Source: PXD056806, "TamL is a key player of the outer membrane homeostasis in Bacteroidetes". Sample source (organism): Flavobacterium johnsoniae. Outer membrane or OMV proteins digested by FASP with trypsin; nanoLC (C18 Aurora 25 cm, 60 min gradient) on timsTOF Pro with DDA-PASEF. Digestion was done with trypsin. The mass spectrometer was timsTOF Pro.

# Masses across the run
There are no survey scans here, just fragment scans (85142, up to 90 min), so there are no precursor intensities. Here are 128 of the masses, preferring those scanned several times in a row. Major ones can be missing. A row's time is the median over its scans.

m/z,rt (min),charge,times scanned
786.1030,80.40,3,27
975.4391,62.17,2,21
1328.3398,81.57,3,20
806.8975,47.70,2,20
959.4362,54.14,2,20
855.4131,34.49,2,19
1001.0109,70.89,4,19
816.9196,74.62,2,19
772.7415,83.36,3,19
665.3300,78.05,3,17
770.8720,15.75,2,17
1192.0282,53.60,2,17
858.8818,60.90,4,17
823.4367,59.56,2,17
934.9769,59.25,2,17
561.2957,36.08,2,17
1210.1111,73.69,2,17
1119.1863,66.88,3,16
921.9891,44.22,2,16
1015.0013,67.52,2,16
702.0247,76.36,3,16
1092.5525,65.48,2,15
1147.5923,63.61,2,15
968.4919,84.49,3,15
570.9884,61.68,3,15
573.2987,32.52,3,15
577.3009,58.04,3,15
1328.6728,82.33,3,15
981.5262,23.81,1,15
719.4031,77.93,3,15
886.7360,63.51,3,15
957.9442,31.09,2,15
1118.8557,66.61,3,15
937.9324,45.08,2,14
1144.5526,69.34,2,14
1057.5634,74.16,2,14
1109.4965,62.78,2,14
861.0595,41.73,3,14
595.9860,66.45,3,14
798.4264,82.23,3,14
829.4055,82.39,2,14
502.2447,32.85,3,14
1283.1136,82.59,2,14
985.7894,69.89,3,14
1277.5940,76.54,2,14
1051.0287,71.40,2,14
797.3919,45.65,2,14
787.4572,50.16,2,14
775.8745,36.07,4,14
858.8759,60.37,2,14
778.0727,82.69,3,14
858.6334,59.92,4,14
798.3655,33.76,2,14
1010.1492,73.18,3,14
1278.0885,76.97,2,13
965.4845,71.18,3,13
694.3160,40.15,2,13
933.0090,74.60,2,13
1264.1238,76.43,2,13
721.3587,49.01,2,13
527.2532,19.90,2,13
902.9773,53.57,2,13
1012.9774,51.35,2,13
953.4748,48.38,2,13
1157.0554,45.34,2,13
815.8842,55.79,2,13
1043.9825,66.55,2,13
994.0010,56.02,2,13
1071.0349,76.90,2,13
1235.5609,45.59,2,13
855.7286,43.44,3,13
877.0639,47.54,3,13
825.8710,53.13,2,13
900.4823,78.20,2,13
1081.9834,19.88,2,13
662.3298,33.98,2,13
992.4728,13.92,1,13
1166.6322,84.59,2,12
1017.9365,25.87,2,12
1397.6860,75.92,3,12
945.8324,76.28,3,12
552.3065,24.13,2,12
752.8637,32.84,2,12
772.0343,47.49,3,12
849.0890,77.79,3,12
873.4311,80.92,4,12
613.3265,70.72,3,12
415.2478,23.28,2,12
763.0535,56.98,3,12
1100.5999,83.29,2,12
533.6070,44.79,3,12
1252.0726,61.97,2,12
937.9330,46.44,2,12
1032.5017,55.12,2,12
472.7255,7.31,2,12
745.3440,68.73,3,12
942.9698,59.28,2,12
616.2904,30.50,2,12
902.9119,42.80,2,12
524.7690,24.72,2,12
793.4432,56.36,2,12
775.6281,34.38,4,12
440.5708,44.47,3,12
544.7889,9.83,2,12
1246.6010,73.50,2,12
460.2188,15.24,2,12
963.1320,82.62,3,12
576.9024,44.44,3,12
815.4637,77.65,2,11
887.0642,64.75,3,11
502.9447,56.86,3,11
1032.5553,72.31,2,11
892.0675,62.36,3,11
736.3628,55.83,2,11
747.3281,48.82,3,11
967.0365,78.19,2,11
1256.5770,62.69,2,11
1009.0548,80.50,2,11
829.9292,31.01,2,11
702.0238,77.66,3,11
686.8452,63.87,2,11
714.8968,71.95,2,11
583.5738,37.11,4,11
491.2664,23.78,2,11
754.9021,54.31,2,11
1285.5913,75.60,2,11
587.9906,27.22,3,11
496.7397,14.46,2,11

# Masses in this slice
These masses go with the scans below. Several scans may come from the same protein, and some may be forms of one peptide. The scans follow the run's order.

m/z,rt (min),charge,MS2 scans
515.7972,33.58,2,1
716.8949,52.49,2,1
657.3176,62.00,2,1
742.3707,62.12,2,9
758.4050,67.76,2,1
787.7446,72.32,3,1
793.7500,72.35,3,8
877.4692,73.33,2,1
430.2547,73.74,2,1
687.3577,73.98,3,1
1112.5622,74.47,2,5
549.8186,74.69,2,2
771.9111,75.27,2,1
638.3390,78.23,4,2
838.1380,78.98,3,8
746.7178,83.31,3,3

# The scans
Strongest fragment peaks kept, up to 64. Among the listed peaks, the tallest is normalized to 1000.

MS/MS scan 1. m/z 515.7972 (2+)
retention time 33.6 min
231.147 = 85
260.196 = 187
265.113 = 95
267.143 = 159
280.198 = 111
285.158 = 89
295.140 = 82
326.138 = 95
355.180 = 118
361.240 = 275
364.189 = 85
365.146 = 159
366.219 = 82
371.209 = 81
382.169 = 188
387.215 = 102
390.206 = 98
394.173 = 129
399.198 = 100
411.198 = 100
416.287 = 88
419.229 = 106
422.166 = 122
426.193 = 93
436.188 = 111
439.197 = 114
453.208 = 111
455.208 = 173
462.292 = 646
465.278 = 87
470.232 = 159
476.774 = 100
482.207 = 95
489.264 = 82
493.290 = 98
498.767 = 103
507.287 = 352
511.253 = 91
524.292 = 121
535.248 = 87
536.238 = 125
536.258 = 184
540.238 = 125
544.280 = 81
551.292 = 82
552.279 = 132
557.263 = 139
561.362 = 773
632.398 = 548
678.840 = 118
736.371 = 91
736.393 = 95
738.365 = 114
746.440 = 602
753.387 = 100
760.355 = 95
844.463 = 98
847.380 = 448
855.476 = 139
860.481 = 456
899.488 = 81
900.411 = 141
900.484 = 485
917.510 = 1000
Fragment assignments: 260.20 = y2; 267.14 = b3-H2O; 285.16 = b3; 361.24 = y3; 382.17 = b4-NH3; 399.20 = b4; 453.21 = b5-NH3; 462.29 = y4; 470.23 = b5; 507.29 = p-NH3++; 551.29 = b6-H2O; 552.28 = b6-NH3; 561.36 = y5; 632.40 = y6; 746.44 = y7; 753.39 = b8-H2O; 860.48 = y8; 899.49 = b9; 900.48 = y9-NH3; 917.51 = y9
Matches: {"LGNNAVTTKL": 0.99}

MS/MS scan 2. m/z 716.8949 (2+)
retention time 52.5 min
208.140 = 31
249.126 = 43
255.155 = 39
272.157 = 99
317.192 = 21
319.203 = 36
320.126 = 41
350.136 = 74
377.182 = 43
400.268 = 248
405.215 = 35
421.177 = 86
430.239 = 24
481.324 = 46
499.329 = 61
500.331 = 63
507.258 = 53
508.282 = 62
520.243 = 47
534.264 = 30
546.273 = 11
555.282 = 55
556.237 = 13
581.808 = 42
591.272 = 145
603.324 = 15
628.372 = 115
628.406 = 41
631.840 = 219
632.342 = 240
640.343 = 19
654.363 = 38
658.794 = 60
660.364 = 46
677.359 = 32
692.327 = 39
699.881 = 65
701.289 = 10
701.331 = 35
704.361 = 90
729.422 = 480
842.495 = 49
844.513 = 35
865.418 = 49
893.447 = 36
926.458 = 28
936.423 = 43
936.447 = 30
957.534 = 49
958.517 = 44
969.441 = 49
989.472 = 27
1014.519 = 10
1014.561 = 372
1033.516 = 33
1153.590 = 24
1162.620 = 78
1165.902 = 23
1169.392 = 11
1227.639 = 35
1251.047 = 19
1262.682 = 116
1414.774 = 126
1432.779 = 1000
Fragment assignments: 272.16 = b3; 400.27 = y3; 405.22 = int. VTFG; 481.32 = y4-H2O; 499.33 = y4; 591.27 = b6; 628.37 = y5; 631.84 = y11++; 632.34 = y11++ M+1; 704.36 = b7; 729.42 = y6; 842.50 = y7; 957.53 = y8; 1014.56 = y9; 1033.52 = b10; 1262.68 = y11; 1432.78 = p
Matches: {"AVTFGDITEVPKR": 0.99}

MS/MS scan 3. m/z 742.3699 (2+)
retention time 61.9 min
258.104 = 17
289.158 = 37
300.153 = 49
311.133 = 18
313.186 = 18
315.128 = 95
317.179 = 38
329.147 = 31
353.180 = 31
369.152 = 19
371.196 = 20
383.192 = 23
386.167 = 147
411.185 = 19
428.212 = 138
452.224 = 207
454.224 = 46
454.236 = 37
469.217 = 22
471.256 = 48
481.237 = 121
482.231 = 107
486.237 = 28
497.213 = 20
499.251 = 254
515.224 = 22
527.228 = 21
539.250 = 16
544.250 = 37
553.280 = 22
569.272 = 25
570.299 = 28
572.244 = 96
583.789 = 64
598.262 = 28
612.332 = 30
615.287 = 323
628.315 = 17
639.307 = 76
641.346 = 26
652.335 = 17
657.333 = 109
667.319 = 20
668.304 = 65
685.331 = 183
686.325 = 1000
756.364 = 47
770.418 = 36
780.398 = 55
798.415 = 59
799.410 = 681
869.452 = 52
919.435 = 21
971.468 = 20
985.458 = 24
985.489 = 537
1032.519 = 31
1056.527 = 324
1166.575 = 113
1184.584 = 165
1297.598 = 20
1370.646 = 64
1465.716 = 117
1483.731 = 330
Fragment assignments: 289.16 = y2; 300.15 = b3; 311.13 = int. EQA-H2O; 315.13 = int. GEQ; 329.15 = int. EQA; 386.17 = int. GEQA; 411.19 = b4-NH3; 428.21 = b4; 452.22 = y3; 471.26 = a5; 481.24 = b5-H2O; 499.25 = b5; 515.22 = int. EQAW; 598.26 = y4-NH3; 615.29 = y4; 657.33 = a6; 667.32 = b6-H2O; 668.30 = b6-NH3; 685.33 = b6; 686.33 = y5; 770.42 = a7; 780.40 = b7-H2O; 798.42 = b7; 799.41 = y6; 869.45 = b8; 985.49 = y7; 1032.52 = b9; 1056.53 = y8; 1184.58 = y9; 1370.65 = y11; 1483.73 = p
Matches: {"IGEQAWIAYYNR": 0.99}

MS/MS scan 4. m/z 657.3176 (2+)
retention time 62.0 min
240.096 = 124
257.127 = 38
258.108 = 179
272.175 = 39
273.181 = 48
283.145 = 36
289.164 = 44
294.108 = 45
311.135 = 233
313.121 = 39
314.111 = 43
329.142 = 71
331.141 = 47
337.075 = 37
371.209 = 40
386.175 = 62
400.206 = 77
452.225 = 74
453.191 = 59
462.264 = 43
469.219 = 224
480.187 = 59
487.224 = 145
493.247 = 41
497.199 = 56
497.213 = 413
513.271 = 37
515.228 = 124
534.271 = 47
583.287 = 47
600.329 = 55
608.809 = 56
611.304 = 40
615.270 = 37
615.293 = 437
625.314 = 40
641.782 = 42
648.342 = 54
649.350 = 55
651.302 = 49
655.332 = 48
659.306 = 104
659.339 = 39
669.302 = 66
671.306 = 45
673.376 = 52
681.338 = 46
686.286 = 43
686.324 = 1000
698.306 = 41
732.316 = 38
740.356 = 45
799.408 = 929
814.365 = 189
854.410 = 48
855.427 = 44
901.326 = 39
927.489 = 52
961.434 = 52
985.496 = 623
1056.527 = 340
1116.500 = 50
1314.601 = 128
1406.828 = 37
Relative to scan 3, the neutral mass is about 170.10 Da lighter. Shared peaks include that scan's y2, y3, y4, y5, y6, y7 and y8. Moved by the same mass: scan 3's b4 to 258.11 (b2 here), b5 to 329.14 (b3 here), b6 to 515.23 (b4 here).
Fragment assignments: 240.10 = b2-H2O; 258.11 = b2; 289.16 = y2; 311.14 = b3-H2O; 329.14 = b3; 371.21 = int. AWI; 400.21 = y6++; 452.23 = y3; 493.25 = y7++; 497.21 = b4-H2O; 515.23 = b4; 534.27 = int. WIAY; 615.29 = y4; 669.30 = y5-NH3; 681.34 = b6-H2O; 686.32 = y5; 799.41 = y6; 985.50 = y7; 1056.53 = y8
Matches: {"EQAWIAYYNR": 0.99}

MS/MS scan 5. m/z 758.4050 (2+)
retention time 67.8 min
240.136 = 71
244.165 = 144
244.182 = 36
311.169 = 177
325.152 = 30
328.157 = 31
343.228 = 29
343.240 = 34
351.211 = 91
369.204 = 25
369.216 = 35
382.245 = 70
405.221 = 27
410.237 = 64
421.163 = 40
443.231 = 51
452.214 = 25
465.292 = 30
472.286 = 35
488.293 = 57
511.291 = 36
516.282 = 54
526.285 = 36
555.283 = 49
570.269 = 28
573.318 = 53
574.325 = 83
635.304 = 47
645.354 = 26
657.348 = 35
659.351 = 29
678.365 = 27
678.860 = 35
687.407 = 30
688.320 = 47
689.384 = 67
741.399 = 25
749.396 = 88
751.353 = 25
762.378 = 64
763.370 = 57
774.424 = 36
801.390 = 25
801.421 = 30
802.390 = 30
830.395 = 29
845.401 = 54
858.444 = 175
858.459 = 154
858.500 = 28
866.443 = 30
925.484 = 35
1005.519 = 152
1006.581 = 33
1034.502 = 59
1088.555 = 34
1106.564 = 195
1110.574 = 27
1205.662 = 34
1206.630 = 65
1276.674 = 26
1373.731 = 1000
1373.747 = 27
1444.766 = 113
Fragment assignments: 240.14 = b3; 244.17 = y2; 311.17 = b4; 343.23 = y3; 382.25 = a5; 410.24 = b5; 472.29 = y4; 511.29 = b6; 516.28 = int. PAVTF; 573.32 = y5; 678.37 = y13-H2O++; 678.86 = y13-NH3++; 749.40 = p-H2O++; 801.42 = y7; 830.40 = b9; 858.46 = y8; 925.48 = b10-H2O; 1005.52 = y9; 1088.56 = y10-H2O; 1106.56 = y10; 1205.66 = y11; 1276.67 = y12; 1373.73 = y13; 1444.77 = y14
Matches: {"AAPAVTFGDITEVPK": 0.99}

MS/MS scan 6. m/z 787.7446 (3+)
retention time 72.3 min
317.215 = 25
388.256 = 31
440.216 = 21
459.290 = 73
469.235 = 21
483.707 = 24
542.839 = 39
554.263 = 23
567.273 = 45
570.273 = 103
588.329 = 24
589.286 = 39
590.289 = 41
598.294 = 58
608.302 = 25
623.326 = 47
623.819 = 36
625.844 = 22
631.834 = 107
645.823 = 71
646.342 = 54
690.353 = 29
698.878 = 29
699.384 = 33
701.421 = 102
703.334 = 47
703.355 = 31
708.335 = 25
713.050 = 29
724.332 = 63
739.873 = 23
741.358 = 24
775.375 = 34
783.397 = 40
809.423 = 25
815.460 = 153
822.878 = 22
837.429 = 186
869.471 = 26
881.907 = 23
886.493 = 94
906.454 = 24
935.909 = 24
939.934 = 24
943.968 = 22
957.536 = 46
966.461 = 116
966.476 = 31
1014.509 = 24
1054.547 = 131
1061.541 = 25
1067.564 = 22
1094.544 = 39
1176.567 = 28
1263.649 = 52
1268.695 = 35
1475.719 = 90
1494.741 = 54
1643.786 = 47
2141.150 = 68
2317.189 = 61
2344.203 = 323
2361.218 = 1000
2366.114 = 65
Fragment assignments: 317.22 = y3; 388.26 = y4; 459.29 = y5; 570.27 = b4; 588.33 = y6; 589.29 = b10++; 608.30 = int. PGIEQT[-18.0106]; 625.84 = y13-NH3++; 645.82 = b11++; 701.42 = y7; 724.33 = b6; 809.42 = a7; 815.46 = y8; 837.43 = b7; 869.47 = y9-NH3; 886.49 = y9; 957.54 = y10; 966.46 = b8; 1014.51 = b19-NH3++; 1054.55 = y11-NH3; 1094.54 = b9; 1475.72 = b13; 1643.79 = b15-NH3; 2361.22 = p
Matches: {"RYSYPGIEQT[-18.0106]LNAANLEAAVAK": 0.85}

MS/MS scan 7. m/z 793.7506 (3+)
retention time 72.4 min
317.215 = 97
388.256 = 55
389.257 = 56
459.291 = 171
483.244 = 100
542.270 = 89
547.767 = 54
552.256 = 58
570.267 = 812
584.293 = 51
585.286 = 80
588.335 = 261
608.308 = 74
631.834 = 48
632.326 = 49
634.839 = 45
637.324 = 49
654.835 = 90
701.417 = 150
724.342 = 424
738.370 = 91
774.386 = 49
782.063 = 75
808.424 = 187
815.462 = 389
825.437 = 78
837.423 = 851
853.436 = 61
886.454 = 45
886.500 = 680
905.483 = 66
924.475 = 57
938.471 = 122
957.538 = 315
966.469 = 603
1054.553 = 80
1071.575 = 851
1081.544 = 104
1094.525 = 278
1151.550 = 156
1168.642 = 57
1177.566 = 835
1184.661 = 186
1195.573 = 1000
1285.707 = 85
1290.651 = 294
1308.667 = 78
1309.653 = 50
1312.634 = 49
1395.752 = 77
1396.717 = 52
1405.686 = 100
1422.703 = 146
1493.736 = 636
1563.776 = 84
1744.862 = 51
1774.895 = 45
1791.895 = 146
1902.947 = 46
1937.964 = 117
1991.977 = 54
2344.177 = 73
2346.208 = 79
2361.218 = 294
Relative to scan 6, the neutral mass is about 18.02 Da heavier. Shared peaks include that scan's y3, y4, y5, y6, y7, y8, y9 and y10. Shifted by that mass, divided by the ion's charge: that scan's b11++ to 654.84, b13 to 1493.74.
Fragment assignments: 317.22 = y3; 388.26 = y4; 459.29 = y5; 542.27 = a4; 547.77 = b9++; 552.26 = b4-H2O; 570.27 = b4; 588.34 = y6; 634.84 = y13-NH3++; 654.84 = b11++; 701.42 = y7; 724.34 = b6; 738.37 = b13-H2O++; 774.39 = b14-NH3++; 815.46 = y8; 837.42 = b7; 886.50 = y9; 905.48 = y18++; 938.47 = a8; 957.54 = y10; 966.47 = b8; 1054.55 = y11-NH3; 1071.58 = y11; 1081.54 = b20++; 1094.53 = b9; 1177.57 = b10-H2O; 1184.66 = y12; 1195.57 = b10; 1285.71 = y13; 1290.65 = b11-H2O; 1308.67 = b11; 1395.75 = y14-H2O; 1405.69 = b12-NH3; 1422.70 = b12; 1493.74 = b13; 1774.90 = b16-NH3; 1791.90 = b16; 1902.95 = b17-H2O; 1991.98 = b18
Matches: {"RYSYPGIEQTLNAANLEAAVAK": 0.99}

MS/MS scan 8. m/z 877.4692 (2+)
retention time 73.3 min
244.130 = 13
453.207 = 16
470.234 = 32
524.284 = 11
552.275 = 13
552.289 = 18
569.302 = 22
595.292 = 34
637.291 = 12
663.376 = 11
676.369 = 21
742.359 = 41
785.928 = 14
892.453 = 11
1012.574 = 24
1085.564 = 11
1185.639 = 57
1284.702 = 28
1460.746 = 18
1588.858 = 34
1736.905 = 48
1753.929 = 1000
Compared with scan 1, this peptide measures about 723.34 Da heavier. Shared peaks include that scan's b5. Shifted by that mass: that scan's y4 to 1185.64 (y9 here), y5 to 1284.70 (y10 here).
Fragment assignments: 453.21 = b5-NH3; 470.23 = b5; 552.28 = b6-NH3; 569.30 = b6; 595.29 = y4; 742.36 = y5; 785.93 = b14-H2O++; 1012.57 = b10; 1185.64 = y9; 1284.70 = y10; 1460.75 = b13; 1588.86 = b14; 1753.93 = p
Matches: {"LGNNAVTTKLFWDKF": 0.90}

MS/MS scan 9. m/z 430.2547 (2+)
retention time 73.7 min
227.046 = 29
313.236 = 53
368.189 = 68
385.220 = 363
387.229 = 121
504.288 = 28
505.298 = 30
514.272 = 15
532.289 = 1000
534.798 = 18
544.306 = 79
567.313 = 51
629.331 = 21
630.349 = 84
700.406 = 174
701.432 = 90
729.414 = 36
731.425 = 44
Fragment assignments: 368.19 = b3-NH3; 385.22 = b3; 514.27 = b4-H2O; 532.29 = b4; 629.33 = b5
Matches: {"RLDFPVL": 0.80}

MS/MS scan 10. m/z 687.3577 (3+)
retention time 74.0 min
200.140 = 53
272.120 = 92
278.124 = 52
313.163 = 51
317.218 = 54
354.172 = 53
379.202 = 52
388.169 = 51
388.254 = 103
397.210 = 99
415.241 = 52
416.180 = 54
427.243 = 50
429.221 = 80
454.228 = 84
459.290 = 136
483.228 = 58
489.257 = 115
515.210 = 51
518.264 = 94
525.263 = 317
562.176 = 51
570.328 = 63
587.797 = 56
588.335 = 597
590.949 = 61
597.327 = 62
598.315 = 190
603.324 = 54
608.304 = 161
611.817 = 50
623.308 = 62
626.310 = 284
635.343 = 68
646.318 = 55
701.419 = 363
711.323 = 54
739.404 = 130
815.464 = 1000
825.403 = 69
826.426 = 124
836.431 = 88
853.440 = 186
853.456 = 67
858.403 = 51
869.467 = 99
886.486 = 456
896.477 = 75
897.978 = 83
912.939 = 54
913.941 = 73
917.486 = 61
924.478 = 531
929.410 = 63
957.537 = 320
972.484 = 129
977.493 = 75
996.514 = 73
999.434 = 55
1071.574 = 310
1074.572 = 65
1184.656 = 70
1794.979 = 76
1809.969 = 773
Relative to scan 7, this peptide measures about 319.18 Da lighter. The peaks in common include scan 7's y5, y6, y7, y8, y9, y10, y11 and y12.
Fragment assignments: 200.14 = y2-H2O; 317.22 = y3; 388.25 = y4; 397.21 = int. PGIE; 459.29 = y5; 518.26 = b5; 525.26 = int. PGIEQ; 570.33 = y6-H2O; 588.34 = y6; 626.31 = int. PGIEQT; 701.42 = y7; 815.46 = y8; 858.40 = b8-H2O; 869.47 = y9-NH3; 886.49 = y9; 896.48 = y18-H2O++; 957.54 = y10; 1071.57 = y11; 1184.66 = y12; 1809.97 = y18
Matches: {"SYPGIEQTLNAANLEAAVAK": 0.99}

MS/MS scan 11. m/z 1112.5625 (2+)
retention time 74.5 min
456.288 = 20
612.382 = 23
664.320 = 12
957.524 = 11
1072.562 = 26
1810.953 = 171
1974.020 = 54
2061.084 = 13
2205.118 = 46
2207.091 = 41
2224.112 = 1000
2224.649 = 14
Fragment assignments: 957.52 = y10; 1072.56 = y11; 1810.95 = y18; 1974.02 = y19; 2224.11 = p
Matches: {"YSYPGIEQTLN[+0.9840]AANLEAAVAK": 0.75, "YSYPGIEQTLNAAN[+0.9840]LEAAVAK": 0.10}

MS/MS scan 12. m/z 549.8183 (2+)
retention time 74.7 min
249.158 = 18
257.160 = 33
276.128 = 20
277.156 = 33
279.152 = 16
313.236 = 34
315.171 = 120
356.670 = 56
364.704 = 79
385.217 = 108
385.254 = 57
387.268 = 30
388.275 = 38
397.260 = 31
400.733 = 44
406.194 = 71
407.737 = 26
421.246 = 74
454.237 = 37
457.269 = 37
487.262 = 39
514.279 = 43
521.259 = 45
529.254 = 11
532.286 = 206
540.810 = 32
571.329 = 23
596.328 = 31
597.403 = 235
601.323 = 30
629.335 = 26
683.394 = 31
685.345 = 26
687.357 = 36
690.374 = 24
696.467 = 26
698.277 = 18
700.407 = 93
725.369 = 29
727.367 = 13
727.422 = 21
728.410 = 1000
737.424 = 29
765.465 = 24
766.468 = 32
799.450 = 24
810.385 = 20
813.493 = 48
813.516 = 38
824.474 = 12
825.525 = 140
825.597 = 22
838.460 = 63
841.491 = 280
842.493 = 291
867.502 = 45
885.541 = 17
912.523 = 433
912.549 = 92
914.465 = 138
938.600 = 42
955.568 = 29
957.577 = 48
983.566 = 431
Fragment assignments: 315.17 = b5++; 364.70 = b6++; 385.22 = b3; 421.25 = b7++; 514.28 = b4-H2O; 532.29 = b4; 540.81 = p-H2O++; 629.34 = b5; 700.41 = a6; 728.41 = b6; 813.49 = a7; 824.47 = b7-NH3; 841.49 = b7; 842.49 = b7 M+1; 912.52 = b8; 955.57 = a9; 983.57 = b9
Matches: {"RLDFPVLAAP": 0.99}

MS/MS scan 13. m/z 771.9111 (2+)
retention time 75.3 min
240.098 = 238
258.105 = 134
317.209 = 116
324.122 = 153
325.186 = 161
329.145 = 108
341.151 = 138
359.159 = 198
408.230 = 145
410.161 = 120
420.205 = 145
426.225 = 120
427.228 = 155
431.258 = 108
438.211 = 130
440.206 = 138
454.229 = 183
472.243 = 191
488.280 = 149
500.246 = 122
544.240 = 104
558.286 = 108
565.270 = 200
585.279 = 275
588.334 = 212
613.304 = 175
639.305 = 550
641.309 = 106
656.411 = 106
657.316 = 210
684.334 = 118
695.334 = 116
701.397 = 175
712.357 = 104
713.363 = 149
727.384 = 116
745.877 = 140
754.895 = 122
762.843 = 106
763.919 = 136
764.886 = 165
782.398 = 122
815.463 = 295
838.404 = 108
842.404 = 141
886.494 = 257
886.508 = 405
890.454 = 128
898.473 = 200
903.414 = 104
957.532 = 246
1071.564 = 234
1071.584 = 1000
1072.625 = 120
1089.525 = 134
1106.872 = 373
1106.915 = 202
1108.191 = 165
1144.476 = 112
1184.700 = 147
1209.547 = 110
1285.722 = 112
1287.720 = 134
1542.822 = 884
Against scan 10, this peptide measures about 517.24 Da lighter. Recurring here: scan 10's y6, y8, y9, y10 and y11.
Fragment assignments: 240.10 = b2-H2O; 258.11 = b2; 341.15 = b3-H2O; 359.16 = b3; 408.23 = y8++; 454.23 = b4-H2O; 472.24 = b4; 588.33 = y6; 639.31 = b6-H2O; 657.32 = b6; 815.46 = y8; 842.40 = b8; 886.49 = y9; 957.53 = y10; 1071.58 = y11; 1285.72 = y13
Matches: {"EQTLNAANLEAAVAK": 0.99}

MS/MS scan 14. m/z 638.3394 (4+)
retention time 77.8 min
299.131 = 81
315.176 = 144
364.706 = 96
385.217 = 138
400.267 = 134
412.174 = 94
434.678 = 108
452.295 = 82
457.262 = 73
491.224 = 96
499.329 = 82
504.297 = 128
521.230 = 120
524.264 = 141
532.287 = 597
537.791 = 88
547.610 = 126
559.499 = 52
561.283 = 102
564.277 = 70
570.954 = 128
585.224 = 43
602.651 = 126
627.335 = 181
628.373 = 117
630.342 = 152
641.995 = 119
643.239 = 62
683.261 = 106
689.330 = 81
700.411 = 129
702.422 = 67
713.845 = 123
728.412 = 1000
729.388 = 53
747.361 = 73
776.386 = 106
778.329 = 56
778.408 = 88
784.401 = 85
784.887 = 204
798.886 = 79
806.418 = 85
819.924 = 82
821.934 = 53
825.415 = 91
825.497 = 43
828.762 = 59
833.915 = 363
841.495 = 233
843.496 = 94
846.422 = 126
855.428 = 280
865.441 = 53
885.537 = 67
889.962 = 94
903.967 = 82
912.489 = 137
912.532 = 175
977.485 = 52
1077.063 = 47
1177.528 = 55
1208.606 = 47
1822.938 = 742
Fragment assignments: 315.18 = b5++; 364.71 = b6++; 385.22 = b3; 400.27 = y3; 499.33 = y4; 504.30 = a4; 532.29 = b4; 628.37 = y5; 700.41 = a6; 728.41 = b6; 784.40 = y14++; 819.92 = y15++; 825.50 = y7-NH3; 841.50 = b7; 846.42 = b16-NH3++; 855.43 = y16++; 912.53 = b8; 977.49 = y8-H2O; 1822.94 = y17
Matches: {"RLDFPVLAAPAVTFGDITEVPKR with a calcium ion in place of two protons (+37.947 Da); the site is not settled": 0.40}

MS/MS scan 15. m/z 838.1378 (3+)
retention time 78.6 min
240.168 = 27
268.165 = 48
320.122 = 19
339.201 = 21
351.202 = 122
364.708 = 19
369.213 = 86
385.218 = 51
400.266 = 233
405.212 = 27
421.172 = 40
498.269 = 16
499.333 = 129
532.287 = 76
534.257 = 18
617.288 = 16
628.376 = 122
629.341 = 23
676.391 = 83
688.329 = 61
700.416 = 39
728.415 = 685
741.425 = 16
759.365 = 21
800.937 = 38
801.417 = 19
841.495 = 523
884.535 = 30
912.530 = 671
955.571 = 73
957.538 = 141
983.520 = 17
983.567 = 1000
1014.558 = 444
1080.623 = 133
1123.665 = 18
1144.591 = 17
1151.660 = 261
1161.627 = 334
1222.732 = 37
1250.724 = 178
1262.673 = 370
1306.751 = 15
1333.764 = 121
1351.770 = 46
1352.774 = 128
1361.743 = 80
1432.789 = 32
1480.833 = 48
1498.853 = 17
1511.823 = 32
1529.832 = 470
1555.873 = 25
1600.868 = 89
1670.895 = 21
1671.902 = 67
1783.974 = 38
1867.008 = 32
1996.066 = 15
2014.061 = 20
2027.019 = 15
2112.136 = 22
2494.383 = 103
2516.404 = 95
Relative to scan 2, the neutral mass is about 1079.62 Da heavier. The peaks in common include scan 2's y3, y4, y5, y8, y9 and y11. Moved by the same mass: that scan's b3 to 1351.77 (b13 here), b6 to 1670.90 (b16 here), b7 to 1783.97 (b17 here).
Fragment assignments: 268.17 = int. PAV; 320.12 = int. FGD; 339.20 = int. APAV; 364.71 = b6++; 369.21 = int. PAVT; 385.22 = b3; 400.27 = y3; 405.21 = int. VTFG; 421.17 = int. TFGD; 499.33 = y4; 532.29 = b4; 628.38 = y5; 629.34 = b5; 676.39 = b13++; 700.42 = a6; 728.42 = b6; 800.94 = y15++; 841.50 = b7; 884.54 = a8; 912.53 = b8; 955.57 = a9; 957.54 = y8; 983.57 = b9; 1014.56 = y9; 1080.62 = b10; 1123.67 = a11; 1144.59 = y10-NH3; 1151.66 = b11; 1161.63 = y10; 1222.73 = a12; 1250.72 = b12; 1262.67 = y11; 1333.76 = b13-H2O; 1351.77 = b13; 1361.74 = y12; 1432.79 = y13; 1480.83 = b14-H2O; 1498.85 = b14; 1511.82 = y14-H2O; 1529.83 = y14; 1555.87 = b15; 1600.87 = y15; 1670.90 = b16; 1671.90 = y16; 1783.97 = b17; 1867.01 = b18-H2O; 1996.07 = b19-H2O; 2014.06 = b19
Matches: {"RLDFPVLAAPAVTFGDITEVPKR": 0.99}

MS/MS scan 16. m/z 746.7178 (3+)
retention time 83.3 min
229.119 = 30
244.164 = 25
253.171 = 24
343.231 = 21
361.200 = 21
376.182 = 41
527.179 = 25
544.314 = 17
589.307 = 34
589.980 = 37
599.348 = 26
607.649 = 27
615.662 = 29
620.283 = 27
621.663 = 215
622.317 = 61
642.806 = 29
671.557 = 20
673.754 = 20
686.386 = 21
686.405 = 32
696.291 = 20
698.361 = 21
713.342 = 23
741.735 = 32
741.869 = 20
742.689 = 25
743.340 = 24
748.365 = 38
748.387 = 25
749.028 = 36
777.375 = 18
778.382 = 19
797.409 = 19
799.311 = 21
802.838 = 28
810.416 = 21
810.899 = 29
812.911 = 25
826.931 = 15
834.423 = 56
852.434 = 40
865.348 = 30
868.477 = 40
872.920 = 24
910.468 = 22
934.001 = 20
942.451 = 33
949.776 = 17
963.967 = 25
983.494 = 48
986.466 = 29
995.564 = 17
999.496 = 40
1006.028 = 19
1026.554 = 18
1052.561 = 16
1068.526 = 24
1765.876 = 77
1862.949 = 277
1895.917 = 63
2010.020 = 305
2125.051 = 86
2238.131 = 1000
Fragment assignments: 229.12 = b2; 244.16 = y2; 343.23 = y3; 376.18 = b3; 686.41 = y6; 741.87 = y14++; 777.38 = y15++; 995.56 = b10; 1765.88 = y17; 1862.95 = y18; 1895.92 = b18; 2010.02 = y19; 2125.05 = y20; 2238.13 = p
Matches: {"LDFPVLAAPAVTFGDITEVPK, carrying a calcium ion in place of two protons (+37.947 Da) at an undetermined site": 0.90}

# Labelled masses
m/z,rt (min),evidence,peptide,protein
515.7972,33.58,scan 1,LGNNAVTTKL,RagB/SusD domain protein (A5FMX2)
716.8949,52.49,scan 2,AVTFGDITEVPKR,RagB/SusD domain protein (A5FMX2)
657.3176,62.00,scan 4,EQAWIAYYNR,RagB/SusD domain protein (A5FMX2)
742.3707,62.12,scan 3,IGEQAWIAYYNR,RagB/SusD domain protein (A5FMX2)
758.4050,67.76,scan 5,AAPAVTFGDITEVPK,RagB/SusD domain protein (A5FMX2)
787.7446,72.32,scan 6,RYSYPGIEQT[-18.0106]LNAANLEAAVAK,RagB/SusD domain protein (A5FMX2)
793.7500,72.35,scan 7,RYSYPGIEQTLNAANLEAAVAK,RagB/SusD domain protein (A5FMX2)
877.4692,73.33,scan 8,LGNNAVTTKLFWDKF,RagB/SusD domain protein (A5FMX2)
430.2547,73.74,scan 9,RLDFPVL (uncertain),"RagB/SusD domain protein (A5FMX2), if the peptide is right"
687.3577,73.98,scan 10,SYPGIEQTLNAANLEAAVAK,RagB/SusD domain protein (A5FMX2)
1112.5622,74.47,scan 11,YSYPGIEQTLN[+0.9840]AANLEAAVAK (site uncertain),RagB/SusD domain protein (A5FMX2)
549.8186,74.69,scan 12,RLDFPVLAAP,RagB/SusD domain protein (A5FMX2)
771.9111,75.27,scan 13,EQTLNAANLEAAVAK,RagB/SusD domain protein (A5FMX2)
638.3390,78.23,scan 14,"RLDFPVLAAPAVTFGDITEVPKR and a calcium ion in place of two protons (+37.947 Da), position not fixed by the fragments (only a guess)","RagB/SusD domain protein (A5FMX2), if the peptide is right"
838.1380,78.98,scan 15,RLDFPVLAAPAVTFGDITEVPKR,RagB/SusD domain protein (A5FMX2)
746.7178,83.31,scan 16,"LDFPVLAAPAVTFGDITEVPK and a calcium ion in place of two protons (+37.947 Da), position not fixed by the fragments",RagB/SusD domain protein (A5FMX2)

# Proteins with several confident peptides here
- Scans 1, 2, 3, 4, 5, 6, 7, 8, 10, 11, 12, 13, 15 and 16: 13 peptides of RagB/SusD domain protein (Fjoh_0404, A5FMX2). These scans cover residues 409-420 and 430-488 of its 488 residues. Scans 9 and 14 may belong here too.